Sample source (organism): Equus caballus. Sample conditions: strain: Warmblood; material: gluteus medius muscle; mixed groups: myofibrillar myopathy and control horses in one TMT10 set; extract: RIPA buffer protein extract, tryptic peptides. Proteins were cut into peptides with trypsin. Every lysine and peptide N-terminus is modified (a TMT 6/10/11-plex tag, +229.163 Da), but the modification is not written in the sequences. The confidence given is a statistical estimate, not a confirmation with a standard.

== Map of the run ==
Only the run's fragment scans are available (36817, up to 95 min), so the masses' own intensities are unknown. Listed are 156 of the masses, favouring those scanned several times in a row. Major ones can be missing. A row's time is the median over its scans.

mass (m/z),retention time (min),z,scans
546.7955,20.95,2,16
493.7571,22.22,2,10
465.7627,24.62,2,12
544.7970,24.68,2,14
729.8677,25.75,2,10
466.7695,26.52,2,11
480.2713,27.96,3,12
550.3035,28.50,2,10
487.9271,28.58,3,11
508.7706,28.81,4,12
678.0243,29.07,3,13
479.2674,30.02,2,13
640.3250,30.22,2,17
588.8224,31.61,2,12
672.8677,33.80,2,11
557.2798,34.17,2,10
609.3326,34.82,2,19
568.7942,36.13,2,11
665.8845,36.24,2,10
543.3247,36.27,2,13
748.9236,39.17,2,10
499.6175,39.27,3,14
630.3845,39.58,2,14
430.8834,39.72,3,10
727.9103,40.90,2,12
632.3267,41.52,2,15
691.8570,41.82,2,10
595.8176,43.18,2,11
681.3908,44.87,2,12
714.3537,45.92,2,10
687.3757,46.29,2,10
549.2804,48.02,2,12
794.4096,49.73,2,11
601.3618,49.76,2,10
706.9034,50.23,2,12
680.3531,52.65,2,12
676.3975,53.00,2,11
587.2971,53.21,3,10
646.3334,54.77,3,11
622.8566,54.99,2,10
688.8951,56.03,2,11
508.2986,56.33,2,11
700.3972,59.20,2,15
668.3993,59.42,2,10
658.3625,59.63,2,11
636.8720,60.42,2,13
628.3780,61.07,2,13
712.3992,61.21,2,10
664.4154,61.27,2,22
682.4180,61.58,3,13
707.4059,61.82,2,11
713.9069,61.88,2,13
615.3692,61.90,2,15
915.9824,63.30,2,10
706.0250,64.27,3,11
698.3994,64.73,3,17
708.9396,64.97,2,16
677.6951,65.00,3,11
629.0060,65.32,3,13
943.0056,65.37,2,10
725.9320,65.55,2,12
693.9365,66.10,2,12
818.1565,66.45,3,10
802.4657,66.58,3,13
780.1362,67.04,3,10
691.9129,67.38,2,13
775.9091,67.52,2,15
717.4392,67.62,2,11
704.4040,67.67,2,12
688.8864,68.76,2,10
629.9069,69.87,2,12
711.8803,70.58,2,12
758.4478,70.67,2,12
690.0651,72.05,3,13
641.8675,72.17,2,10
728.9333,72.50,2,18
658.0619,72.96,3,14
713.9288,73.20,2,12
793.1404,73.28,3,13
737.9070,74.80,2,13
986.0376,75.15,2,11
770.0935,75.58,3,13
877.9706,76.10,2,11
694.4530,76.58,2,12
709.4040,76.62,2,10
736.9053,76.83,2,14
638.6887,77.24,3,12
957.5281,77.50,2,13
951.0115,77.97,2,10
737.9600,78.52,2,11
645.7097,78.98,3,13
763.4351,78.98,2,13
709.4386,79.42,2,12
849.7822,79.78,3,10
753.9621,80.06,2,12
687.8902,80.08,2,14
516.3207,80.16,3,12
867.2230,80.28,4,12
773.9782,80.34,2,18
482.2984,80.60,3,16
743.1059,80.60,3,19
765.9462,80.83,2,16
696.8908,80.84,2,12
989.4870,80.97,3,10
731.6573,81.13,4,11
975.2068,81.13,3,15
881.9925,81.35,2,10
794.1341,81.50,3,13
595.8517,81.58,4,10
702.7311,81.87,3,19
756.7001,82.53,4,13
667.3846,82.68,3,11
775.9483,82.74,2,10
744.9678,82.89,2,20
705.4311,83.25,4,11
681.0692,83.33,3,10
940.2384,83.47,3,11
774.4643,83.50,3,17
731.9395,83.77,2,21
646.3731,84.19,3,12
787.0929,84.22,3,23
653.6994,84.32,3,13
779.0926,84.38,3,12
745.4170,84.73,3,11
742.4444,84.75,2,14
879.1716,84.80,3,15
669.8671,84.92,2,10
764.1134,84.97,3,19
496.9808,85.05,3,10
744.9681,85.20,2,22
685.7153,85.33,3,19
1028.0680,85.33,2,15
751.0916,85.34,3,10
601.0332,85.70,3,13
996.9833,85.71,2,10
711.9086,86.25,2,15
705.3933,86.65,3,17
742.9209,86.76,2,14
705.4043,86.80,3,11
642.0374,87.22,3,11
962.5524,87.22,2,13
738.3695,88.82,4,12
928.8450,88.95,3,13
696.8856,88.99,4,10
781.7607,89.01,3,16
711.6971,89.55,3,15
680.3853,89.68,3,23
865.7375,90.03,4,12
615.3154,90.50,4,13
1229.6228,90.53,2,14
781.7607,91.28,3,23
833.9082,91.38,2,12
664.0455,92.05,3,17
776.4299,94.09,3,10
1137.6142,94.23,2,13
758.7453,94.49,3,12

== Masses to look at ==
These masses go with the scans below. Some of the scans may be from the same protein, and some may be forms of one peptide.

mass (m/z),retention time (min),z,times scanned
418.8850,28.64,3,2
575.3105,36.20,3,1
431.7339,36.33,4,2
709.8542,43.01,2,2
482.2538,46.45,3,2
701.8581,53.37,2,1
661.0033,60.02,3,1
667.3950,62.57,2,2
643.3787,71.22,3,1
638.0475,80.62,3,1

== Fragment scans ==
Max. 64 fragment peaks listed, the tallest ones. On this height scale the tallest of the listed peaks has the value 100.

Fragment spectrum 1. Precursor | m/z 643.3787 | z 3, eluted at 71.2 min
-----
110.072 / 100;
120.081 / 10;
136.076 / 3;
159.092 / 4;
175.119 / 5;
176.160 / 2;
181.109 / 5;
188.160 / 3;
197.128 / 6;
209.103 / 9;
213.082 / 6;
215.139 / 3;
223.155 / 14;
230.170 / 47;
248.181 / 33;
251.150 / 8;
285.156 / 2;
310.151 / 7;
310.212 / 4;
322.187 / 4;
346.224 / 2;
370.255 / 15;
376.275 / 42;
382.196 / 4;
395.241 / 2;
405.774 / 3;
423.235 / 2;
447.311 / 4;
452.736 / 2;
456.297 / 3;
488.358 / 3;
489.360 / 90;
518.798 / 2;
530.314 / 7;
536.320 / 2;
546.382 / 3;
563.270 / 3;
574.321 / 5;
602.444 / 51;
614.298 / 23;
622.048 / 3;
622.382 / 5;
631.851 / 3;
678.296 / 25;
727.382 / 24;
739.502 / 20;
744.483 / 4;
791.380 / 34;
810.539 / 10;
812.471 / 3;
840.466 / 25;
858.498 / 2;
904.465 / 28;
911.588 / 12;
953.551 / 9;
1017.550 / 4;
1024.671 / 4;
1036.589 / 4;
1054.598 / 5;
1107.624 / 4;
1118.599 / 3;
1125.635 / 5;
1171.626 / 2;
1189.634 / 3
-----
Likeliest peptide: M[Oxidation]GEDILITAHILK (99%)
From: Acyl-coenzyme A thioesterase 13 (ACOT13, A0A3Q2HGG3)
Peak annotations: immonium H (110.07); int(AH-CO) (181.11); int(IT-H2O) (197.13); int(AH) (209.10); int(IT) (215.14); int(HI-CO) (223.16); cleaved tag (230.17); int(HI) (251.15); int(TAH) (310.15); int(AHI) (322.19); y4++ (370.26); y1+ (376.28); y5++ (405.77); int(ITAH) (423.24); y6++ (456.30); y2+ (489.36); b3+ (563.27); y3+ (602.44); b4-CH4SO+ (614.30); precursor-CH4SO+++ (622.05); precursor-CH4SO+++ isotope (622.38); b4+ (678.30); b5-CH4SO+ (727.38); y4+ (739.50); b5+ (791.38); y5+ (810.54); b6-CH4SO+ (840.47); b6+ (904.47); y6+ (911.59); b7-CH4SO+ (953.55); b7+ (1017.55); y7+ (1024.67); b8-CH4SO+ (1054.60); b8+ (1118.60); b9-CH4SO+ (1125.64); b9-H2O+ (1171.63); b9+ (1189.63)

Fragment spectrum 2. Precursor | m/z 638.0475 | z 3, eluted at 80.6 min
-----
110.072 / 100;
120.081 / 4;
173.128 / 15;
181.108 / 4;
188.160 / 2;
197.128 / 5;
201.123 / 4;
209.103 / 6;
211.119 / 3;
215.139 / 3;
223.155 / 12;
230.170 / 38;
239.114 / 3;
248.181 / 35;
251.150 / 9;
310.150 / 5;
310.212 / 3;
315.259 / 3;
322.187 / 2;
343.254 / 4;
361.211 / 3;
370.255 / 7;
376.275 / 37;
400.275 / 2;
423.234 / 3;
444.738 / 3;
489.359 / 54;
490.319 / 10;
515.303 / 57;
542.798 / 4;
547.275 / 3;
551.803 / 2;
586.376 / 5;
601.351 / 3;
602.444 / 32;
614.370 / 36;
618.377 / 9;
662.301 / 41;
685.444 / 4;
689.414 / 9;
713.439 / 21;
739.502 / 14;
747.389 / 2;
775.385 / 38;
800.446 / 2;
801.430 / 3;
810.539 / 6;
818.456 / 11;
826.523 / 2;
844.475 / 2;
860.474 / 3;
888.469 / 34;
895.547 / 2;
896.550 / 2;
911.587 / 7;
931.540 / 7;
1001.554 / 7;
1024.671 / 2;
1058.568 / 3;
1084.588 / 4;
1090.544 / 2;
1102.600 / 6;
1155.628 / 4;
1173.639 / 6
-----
Against scan 1, this peptide measures about 15.99 Da lighter. The peaks in common include that scan's y1+, y2+, y3+, y4+, y4++, y5+, y6+ and y7+. Moved by the same mass: scan 1's b3+ to 547.28, b4+ to 662.30, b5+ to 775.39, b6+ to 888.47, b7+ to 1001.55.
Likeliest peptide: MGEDILITAHILK (99%)
From: Acyl-coenzyme A thioesterase 13 (ACOT13, A0A3Q2HGG3)
Peak annotations: immonium H (110.07); int(AH-CO) (181.11); int(IT-H2O) (197.13); int(AH) (209.10); int(IT) (215.14); int(HI-CO) (223.16); cleaved tag (230.17); int(HI) (251.15); int(TAH) (310.15); int(AHI) (322.19); b1+ (361.21); y4++ (370.26); y1+ (376.28); int(ITAH) (423.23); y2+ (489.36); b3+ (547.28); y3+ (602.44); b4+ (662.30); y4+ (739.50); a5+ (747.39); b5+ (775.39); y5+ (810.54); a6+ (860.47); b6+ (888.47); y6+ (911.59); b7+ (1001.55); y7+ (1024.67); b8-H2O+ (1084.59); b8+ (1102.60); b9-H2O+ (1155.63); b9+ (1173.64)

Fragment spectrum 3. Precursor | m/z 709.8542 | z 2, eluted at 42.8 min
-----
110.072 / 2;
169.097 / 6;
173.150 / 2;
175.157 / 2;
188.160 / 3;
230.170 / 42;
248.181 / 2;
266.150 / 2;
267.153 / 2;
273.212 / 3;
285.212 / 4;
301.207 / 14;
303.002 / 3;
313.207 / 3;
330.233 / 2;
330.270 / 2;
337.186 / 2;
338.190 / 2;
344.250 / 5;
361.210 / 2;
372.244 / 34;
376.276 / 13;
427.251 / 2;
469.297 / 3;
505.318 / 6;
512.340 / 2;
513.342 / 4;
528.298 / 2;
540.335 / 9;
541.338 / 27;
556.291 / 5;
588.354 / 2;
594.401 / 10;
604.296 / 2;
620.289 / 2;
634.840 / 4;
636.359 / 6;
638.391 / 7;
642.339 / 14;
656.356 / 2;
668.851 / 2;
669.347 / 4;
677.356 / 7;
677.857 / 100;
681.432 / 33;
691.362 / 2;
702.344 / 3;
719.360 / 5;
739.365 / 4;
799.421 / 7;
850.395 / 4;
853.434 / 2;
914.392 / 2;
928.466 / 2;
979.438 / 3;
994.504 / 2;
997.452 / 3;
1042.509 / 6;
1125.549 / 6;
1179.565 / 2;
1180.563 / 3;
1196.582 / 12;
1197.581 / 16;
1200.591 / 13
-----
Likeliest peptide: M[Oxidation]NEYMEK (90%)
From: Nipsnap homolog 3B (NIPSNAP3A, A0A9L0T788)
Peak annotations: cleaved tag (230.17); y1+ (376.28); b2-CH4SO+ (427.25); y2+ (505.32); b3-CH4SO+ (556.29); b3+ (620.29); y3+ (636.36); precursor-CH4SO++ (677.86); b4-CH4SO+ (719.36); y4+ (799.42); b5-CH4SO+ (850.40); b5+ (914.39); y5+ (928.47); b6-CH4SO+ (979.44); y6+ (1042.51)

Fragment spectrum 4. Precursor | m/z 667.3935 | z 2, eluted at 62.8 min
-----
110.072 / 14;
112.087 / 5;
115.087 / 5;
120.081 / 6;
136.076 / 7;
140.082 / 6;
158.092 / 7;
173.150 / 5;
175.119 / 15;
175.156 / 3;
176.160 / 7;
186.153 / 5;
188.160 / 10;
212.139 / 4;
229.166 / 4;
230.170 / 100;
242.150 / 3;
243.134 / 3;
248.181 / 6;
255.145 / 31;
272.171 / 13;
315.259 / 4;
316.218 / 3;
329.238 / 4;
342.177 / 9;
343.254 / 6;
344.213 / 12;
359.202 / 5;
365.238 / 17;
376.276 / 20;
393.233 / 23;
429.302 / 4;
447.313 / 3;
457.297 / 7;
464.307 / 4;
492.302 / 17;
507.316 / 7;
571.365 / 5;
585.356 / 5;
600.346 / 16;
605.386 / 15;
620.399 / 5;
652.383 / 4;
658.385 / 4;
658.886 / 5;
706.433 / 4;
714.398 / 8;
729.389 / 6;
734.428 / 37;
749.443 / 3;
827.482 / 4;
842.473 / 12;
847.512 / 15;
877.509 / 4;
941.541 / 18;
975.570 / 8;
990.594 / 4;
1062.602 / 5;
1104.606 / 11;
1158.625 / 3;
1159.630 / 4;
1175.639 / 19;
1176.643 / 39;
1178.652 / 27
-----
Likeliest peptide: NLQELMK (75%); alternatively NIQELMK (15%)
From: Acyl-coenzyme A thioesterase 13 (ACOT13, A0A3Q2HGG3)
Peak annotations (top candidate): cleaved tag (230.17); a1+ (316.22); b1+ (344.21); y1+ (376.28); a2+ (429.30); b2+ (457.30); y2+ (507.32); b3+ (585.36); y3+ (620.40); precursor-NH3++ (658.89); b4+ (714.40); y4+ (749.44); b5+ (827.48); y5+ (877.51); y6+ (990.59)

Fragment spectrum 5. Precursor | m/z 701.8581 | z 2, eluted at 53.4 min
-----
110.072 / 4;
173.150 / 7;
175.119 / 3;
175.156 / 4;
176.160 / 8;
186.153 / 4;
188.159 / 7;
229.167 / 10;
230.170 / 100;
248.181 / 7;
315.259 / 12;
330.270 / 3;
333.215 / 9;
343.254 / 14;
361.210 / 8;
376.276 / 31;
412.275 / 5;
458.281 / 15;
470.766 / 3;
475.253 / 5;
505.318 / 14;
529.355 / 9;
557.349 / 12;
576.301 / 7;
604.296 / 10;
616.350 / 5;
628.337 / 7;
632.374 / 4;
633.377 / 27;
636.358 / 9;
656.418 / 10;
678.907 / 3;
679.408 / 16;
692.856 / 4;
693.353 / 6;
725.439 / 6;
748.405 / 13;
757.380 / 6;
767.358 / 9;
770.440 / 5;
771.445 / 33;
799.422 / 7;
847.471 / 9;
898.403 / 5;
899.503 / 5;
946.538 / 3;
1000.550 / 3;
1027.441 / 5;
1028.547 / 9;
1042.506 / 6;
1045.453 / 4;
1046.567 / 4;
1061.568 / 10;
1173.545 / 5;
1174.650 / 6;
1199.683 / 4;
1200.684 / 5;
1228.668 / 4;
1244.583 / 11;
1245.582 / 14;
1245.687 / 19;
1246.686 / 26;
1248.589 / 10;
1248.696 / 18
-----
Relative to scan 3, the neutral mass is about 15.99 Da lighter. Shared peaks include that scan's y1+, y2+, y3+, y4+ and y6+. Shifted by that mass: scan 3's b3+ to 604.30, b5+ to 898.40.
Likeliest peptide: MNEYMEK (99%)
From: Nipsnap homolog 3B (NIPSNAP3A, A0A9L0T788)
Peak annotations: cleaved tag (230.17); a1+ (333.22); b1+ (361.21); y1+ (376.28); b2+ (475.25); y2+ (505.32); a3+ (576.30); b3+ (604.30); y3+ (636.36); precursor-H2O++ (692.86); precursor-H2O++ isotope (693.35); b4+ (767.36); y4+ (799.42); b5+ (898.40); b6+ (1027.44); y6+ (1042.51)

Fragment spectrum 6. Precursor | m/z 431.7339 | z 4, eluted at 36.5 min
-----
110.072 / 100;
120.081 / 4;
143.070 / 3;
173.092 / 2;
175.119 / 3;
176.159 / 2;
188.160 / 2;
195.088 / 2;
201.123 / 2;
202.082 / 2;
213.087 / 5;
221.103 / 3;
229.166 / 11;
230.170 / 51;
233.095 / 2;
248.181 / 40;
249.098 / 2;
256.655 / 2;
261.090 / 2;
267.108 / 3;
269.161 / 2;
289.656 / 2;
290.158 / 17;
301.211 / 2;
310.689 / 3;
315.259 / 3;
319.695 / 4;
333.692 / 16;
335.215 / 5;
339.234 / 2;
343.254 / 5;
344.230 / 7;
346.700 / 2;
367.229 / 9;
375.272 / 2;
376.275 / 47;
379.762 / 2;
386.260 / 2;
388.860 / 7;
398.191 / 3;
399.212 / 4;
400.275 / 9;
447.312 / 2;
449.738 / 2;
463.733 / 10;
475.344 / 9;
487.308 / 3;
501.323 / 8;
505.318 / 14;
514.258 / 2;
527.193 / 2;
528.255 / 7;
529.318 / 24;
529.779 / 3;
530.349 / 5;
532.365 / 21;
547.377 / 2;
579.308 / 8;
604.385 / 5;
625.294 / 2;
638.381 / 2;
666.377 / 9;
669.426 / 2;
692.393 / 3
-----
Likeliest peptide: IGEHMEEHGVK (99%)
From: Thioredoxin reductase 1, cytoplasmic (TXNRD1, A0A9L0S254)
Peak annotations: immonium H (110.07); int(HG) (195.09); cleaved tag (230.17); int(ME-CO) (233.10); int(EH-H2O) (249.10); int(ME) (261.09); int(EH) (267.11); a1+ (315.26); b4++ (333.69); y4++ (335.22); b1+ (343.25); y1+ (376.28); b8+++ (398.19); b5++ (399.21); b2+ (400.28); b6++ (463.73); y2+ (475.34); a3+ (501.32); int(EHME) (527.19); b7++ (528.26); b3+ (529.32); y7++ (529.78); y3+ (532.37); b9++ (625.29); a4+ (638.38); b4+ (666.38); y4+ (669.43)

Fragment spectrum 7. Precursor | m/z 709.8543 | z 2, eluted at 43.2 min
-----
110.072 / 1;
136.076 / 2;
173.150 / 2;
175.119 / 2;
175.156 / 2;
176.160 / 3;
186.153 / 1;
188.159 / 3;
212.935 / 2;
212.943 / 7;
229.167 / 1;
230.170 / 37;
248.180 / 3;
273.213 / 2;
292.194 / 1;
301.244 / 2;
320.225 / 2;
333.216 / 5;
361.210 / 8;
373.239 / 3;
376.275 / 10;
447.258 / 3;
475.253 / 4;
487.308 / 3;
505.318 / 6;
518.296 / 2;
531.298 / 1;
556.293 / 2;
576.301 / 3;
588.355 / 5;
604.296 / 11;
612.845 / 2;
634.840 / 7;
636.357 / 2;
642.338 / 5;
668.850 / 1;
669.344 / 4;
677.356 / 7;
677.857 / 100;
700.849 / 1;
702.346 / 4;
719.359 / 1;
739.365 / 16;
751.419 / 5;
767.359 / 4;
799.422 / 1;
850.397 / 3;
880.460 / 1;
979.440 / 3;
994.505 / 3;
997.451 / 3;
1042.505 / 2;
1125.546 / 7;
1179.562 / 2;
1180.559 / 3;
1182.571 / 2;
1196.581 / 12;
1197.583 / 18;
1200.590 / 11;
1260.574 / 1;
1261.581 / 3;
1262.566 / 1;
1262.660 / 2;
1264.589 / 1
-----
Against scan 5, the neutral mass is about 15.99 Da heavier. Recurring here: that scan's b1+, b2+, b3+, b4+, y1+ and y2+.
Likeliest peptide: MNEYM[Oxidation]EK (98%)
From: Nipsnap homolog 3B (NIPSNAP3A, A0A9L0T788)
Peak annotations: immonium Y (136.08); cleaved tag (230.17); a1+ (333.22); b1+ (361.21); y1+ (376.28); a2+ (447.26); b2+ (475.25); y2-H2O+ (487.31); y2+ (505.32); a3+ (576.30); y3-CH4SO+ (588.36); b3+ (604.30); precursor-CH4SO++ (677.86); precursor-H2O++ (700.85); a4+ (739.37); y4-CH4SO+ (751.42); b4+ (767.36); b5-CH4SO+ (850.40); y5-CH4SO+ (880.46); b6-CH4SO+ (979.44); y6-CH4SO+ (994.51)

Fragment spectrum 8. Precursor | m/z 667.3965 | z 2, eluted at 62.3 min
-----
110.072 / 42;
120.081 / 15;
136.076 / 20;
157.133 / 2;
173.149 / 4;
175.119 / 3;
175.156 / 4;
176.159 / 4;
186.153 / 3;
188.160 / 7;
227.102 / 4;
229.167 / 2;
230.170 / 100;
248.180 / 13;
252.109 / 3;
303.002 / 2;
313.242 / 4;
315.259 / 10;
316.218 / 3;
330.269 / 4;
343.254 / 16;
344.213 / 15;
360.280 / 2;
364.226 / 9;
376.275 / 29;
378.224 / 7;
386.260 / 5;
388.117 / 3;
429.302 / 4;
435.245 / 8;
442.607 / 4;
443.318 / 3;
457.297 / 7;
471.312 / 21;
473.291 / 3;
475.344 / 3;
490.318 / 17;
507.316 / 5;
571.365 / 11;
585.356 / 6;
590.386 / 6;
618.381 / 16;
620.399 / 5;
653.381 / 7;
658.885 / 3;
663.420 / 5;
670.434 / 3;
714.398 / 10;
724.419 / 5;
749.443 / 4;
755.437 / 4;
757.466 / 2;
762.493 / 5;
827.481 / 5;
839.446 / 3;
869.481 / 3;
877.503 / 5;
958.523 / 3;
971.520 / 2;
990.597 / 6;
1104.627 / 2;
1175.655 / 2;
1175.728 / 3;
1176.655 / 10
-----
Likeliest peptide: NLQELMK (80%); alternatively NIQELMK (15%)
From: Acyl-coenzyme A thioesterase 13 (ACOT13, A0A3Q2HGG3)
Peak annotations (top candidate): cleaved tag (230.17); a1+ (316.22); b1+ (344.21); y1+ (376.28); a2+ (429.30); b2+ (457.30); y2+ (507.32); b3+ (585.36); y3+ (620.40); precursor-NH3++ (658.89); b4+ (714.40); y4+ (749.44); b5+ (827.48); y5+ (877.50); b6+ (958.52)

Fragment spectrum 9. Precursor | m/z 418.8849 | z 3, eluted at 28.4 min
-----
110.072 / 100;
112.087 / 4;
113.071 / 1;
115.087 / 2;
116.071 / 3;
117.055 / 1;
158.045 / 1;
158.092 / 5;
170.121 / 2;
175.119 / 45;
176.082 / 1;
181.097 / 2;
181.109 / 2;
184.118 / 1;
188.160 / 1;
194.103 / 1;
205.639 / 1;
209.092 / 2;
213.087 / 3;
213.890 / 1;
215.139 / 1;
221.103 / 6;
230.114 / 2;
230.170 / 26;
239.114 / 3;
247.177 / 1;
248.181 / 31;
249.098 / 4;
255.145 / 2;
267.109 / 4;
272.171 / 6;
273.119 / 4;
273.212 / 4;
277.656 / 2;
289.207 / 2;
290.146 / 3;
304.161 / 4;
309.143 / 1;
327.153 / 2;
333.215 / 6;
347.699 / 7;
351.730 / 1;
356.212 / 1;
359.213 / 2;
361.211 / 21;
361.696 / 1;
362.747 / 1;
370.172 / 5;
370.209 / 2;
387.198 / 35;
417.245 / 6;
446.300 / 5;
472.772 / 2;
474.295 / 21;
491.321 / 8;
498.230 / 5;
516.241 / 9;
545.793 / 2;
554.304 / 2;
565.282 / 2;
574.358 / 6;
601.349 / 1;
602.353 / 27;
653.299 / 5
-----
Likeliest peptide: RTDHEDPR (99%)
From: Cartilage intermediate layer protein (CILP, F7C2J3)
Peak annotations: immonium H (110.07); immonium R-NH3 (112.09); y1-NH3+ (158.09); y1+ (175.12); y3++ (194.10); int(DP) (213.09); cleaved tag (230.17); int(HE-CO) (239.11); int(HE-H2O) (249.10); y2-NH3+ (255.15); int(HE) (267.11); y2+ (272.17); y5++ (327.15); b4-NH3++ (361.70); y3-NH3+ (370.17); b4++ (370.21); y3+ (387.20); y4-H2O+ (498.23); y4+ (516.24); y5+ (653.30)

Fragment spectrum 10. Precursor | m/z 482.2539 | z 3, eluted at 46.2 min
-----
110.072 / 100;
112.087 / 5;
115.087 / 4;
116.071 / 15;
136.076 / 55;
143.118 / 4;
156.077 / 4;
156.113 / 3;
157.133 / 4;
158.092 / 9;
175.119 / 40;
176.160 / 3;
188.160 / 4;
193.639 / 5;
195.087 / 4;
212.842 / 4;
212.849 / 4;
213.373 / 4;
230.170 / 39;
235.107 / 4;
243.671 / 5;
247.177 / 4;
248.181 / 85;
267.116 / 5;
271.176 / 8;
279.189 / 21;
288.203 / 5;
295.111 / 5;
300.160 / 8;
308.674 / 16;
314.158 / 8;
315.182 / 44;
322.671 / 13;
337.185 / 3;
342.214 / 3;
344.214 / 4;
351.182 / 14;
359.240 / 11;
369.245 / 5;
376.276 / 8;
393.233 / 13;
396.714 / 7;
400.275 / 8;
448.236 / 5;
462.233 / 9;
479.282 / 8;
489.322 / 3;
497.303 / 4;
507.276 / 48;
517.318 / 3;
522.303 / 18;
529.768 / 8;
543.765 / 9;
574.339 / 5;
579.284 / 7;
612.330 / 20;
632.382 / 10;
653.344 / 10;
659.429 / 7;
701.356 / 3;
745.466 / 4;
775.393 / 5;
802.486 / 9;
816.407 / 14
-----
Likeliest peptide: RQDYMYALR (99%)
From: NADH dehydrogenase [ubiquinone] 1 subunit C2 (NDUFC2, A0A3Q2L2I0)
Peak annotations: immonium R-NH3 (112.09); immonium Y (136.08); y1-NH3+ (158.09); y1+ (175.12); b1++ (193.64); cleaved tag (230.17); y2-NH3+ (271.18); y2+ (288.20); b3++ (315.18); y3-NH3+ (342.21); y3+ (359.24); b4++ (396.71); b5++ (462.23); b2-NH3+ (497.30); y4+ (522.30); b6++ (543.77); b7++ (579.28); b3-NH3+ (612.33); y5+ (653.34); b4-NH3+ (775.39); y6+ (816.41)

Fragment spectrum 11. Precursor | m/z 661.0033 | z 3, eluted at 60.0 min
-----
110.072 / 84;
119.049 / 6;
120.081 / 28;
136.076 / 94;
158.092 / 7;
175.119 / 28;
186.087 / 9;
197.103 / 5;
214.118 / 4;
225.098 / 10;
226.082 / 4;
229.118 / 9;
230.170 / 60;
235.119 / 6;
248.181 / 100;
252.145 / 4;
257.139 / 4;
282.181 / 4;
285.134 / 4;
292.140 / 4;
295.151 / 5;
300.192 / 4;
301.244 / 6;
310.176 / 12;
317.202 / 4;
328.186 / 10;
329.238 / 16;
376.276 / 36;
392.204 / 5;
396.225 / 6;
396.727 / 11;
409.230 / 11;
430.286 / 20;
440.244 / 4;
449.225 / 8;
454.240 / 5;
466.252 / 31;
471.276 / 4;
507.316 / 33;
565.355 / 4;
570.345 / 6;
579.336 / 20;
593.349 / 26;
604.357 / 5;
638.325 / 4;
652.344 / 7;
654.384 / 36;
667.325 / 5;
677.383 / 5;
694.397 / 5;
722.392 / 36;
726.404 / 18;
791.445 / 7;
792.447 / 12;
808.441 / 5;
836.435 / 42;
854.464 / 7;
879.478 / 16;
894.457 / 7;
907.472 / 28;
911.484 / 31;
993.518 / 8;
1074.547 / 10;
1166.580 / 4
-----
Likeliest peptide: VTYENAYGQFIGPHR (99%)
From: Thioredoxin reductase 1, cytoplasmic (TXNRD1, A0A9L0S254)
Peak annotations: immonium H (110.07); immonium F (120.08); immonium Y (136.08); y1-NH3+ (158.09); y1+ (175.12); int(NA) (186.09); cleaved tag (230.17); int(PH) (235.12); int(GPH) (292.14); y2-NH3+ (295.15); a1+ (301.24); b1+ (329.24); y3-NH3+ (392.20); y3+ (409.23); b2+ (430.29); y4-NH3+ (449.23); y4+ (466.25); a3+ (565.36); y5+ (579.34); b3+ (593.35); a4+ (694.40); b4+ (722.39); y6+ (726.40); a5+ (808.44); b5+ (836.44); y7+ (854.46); a6+ (879.48); y8-NH3+ (894.46); b6+ (907.47); y8+ (911.48); y9+ (1074.55)

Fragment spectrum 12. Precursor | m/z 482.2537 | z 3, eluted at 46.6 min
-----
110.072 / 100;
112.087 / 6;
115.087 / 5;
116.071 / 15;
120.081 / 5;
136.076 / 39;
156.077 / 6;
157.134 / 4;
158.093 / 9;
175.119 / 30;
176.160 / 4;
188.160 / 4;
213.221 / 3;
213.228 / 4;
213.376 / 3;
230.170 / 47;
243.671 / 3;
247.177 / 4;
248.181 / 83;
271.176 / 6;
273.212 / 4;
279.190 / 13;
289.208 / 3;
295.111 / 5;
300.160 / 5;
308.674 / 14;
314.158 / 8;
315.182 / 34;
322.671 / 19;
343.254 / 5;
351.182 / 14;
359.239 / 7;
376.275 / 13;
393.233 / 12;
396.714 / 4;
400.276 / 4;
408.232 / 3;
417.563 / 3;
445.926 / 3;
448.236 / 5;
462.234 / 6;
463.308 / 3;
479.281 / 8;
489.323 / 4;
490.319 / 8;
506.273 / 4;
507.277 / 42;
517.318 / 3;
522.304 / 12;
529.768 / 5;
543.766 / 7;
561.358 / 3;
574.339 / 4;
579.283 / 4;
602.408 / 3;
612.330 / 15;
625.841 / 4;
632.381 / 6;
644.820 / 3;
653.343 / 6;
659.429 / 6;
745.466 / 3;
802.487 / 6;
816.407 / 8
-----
Same precursor as scan 10 and at about the same time. Recurring here: that scan's b5++, b6++, b7++, y1+, y3+, y4+, y5+ and y6+.
Likeliest peptide: RQDYMYALR (99%)
From: NADH dehydrogenase [ubiquinone] 1 subunit C2 (NDUFC2, A0A3Q2L2I0)
Peak annotations: immonium R-NH3 (112.09); immonium Y (136.08); y1-NH3+ (158.09); y1+ (175.12); cleaved tag (230.17); y2-NH3+ (271.18); b3++ (315.18); y3+ (359.24); b4++ (396.71); b5++ (462.23); y4+ (522.30); b6++ (543.77); b7++ (579.28); b3-NH3+ (612.33); y5+ (653.34); y6+ (816.41)

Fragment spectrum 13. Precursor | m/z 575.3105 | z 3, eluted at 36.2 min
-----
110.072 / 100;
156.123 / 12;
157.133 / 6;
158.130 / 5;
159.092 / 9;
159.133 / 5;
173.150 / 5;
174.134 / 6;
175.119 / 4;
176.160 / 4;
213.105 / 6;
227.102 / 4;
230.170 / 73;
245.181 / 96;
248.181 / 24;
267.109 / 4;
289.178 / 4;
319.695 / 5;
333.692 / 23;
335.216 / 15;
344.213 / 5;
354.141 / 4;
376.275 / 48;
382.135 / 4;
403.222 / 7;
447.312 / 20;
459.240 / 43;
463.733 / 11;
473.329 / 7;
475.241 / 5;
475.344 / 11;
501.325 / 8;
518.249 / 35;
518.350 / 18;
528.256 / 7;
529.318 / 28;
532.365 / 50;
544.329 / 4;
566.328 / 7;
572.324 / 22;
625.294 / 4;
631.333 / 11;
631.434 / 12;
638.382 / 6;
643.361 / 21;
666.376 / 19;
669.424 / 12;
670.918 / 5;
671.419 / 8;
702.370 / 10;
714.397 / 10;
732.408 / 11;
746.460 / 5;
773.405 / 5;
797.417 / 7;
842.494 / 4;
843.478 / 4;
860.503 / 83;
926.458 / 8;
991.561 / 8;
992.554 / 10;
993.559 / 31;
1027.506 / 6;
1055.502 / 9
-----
The same neutral mass as scan 6, at another charge and at about the same time. Recurring here: that scan's b6++, b7++, b9++, y1+, y2+, y3+, y4+ and y4++.
Likeliest peptide: IGEHMEEHGVK (99%)
From: Thioredoxin reductase 1, cytoplasmic (TXNRD1, A0A9L0S254)
Peak annotations: immonium H (110.07); cleaved tag (230.17); b4++ (333.69); y4++ (335.22); y1+ (376.28); b6++ (463.73); y2+ (475.34); a3+ (501.33); b7++ (528.26); b3+ (529.32); y3+ (532.37); b9++ (625.29); a4+ (638.38); b4+ (666.38); y4+ (669.42); b5+ (797.42); b6+ (926.46); a7+ (1027.51); b7+ (1055.50)

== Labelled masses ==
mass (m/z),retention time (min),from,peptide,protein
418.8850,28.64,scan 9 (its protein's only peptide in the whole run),RTDHEDPR,CILP (rests on one peptide)
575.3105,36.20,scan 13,IGEHMEEHGVK,TXNRD1
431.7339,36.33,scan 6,IGEHMEEHGVK,TXNRD1
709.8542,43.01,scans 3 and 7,MNEYM[Oxidation]EK,NIPSNAP3A
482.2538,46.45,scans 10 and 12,RQDYMYALR,NDUFC2
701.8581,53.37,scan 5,MNEYMEK,NIPSNAP3A
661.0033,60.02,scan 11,VTYENAYGQFIGPHR,TXNRD1
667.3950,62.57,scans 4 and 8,NLQELMK (I or L uncertain),ACOT13
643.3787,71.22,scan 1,M[Oxidation]GEDILITAHILK,ACOT13
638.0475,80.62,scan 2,MGEDILITAHILK,ACOT13

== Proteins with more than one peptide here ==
- Scans 1, 2, 4 and 8: 2 peptides of Acyl-coenzyme A thioesterase 13 (ACOT13, A0A3Q2HGG3). These scans cover residues 41-47 and 130-142 of its 174 residues.
- Scans 6, 11 and 13: 2 peptides of Thioredoxin reductase 1, cytoplasmic (TXNRD1, A0A9L0S254). These scans cover residues 239-253 and 350-360 of its 601 residues.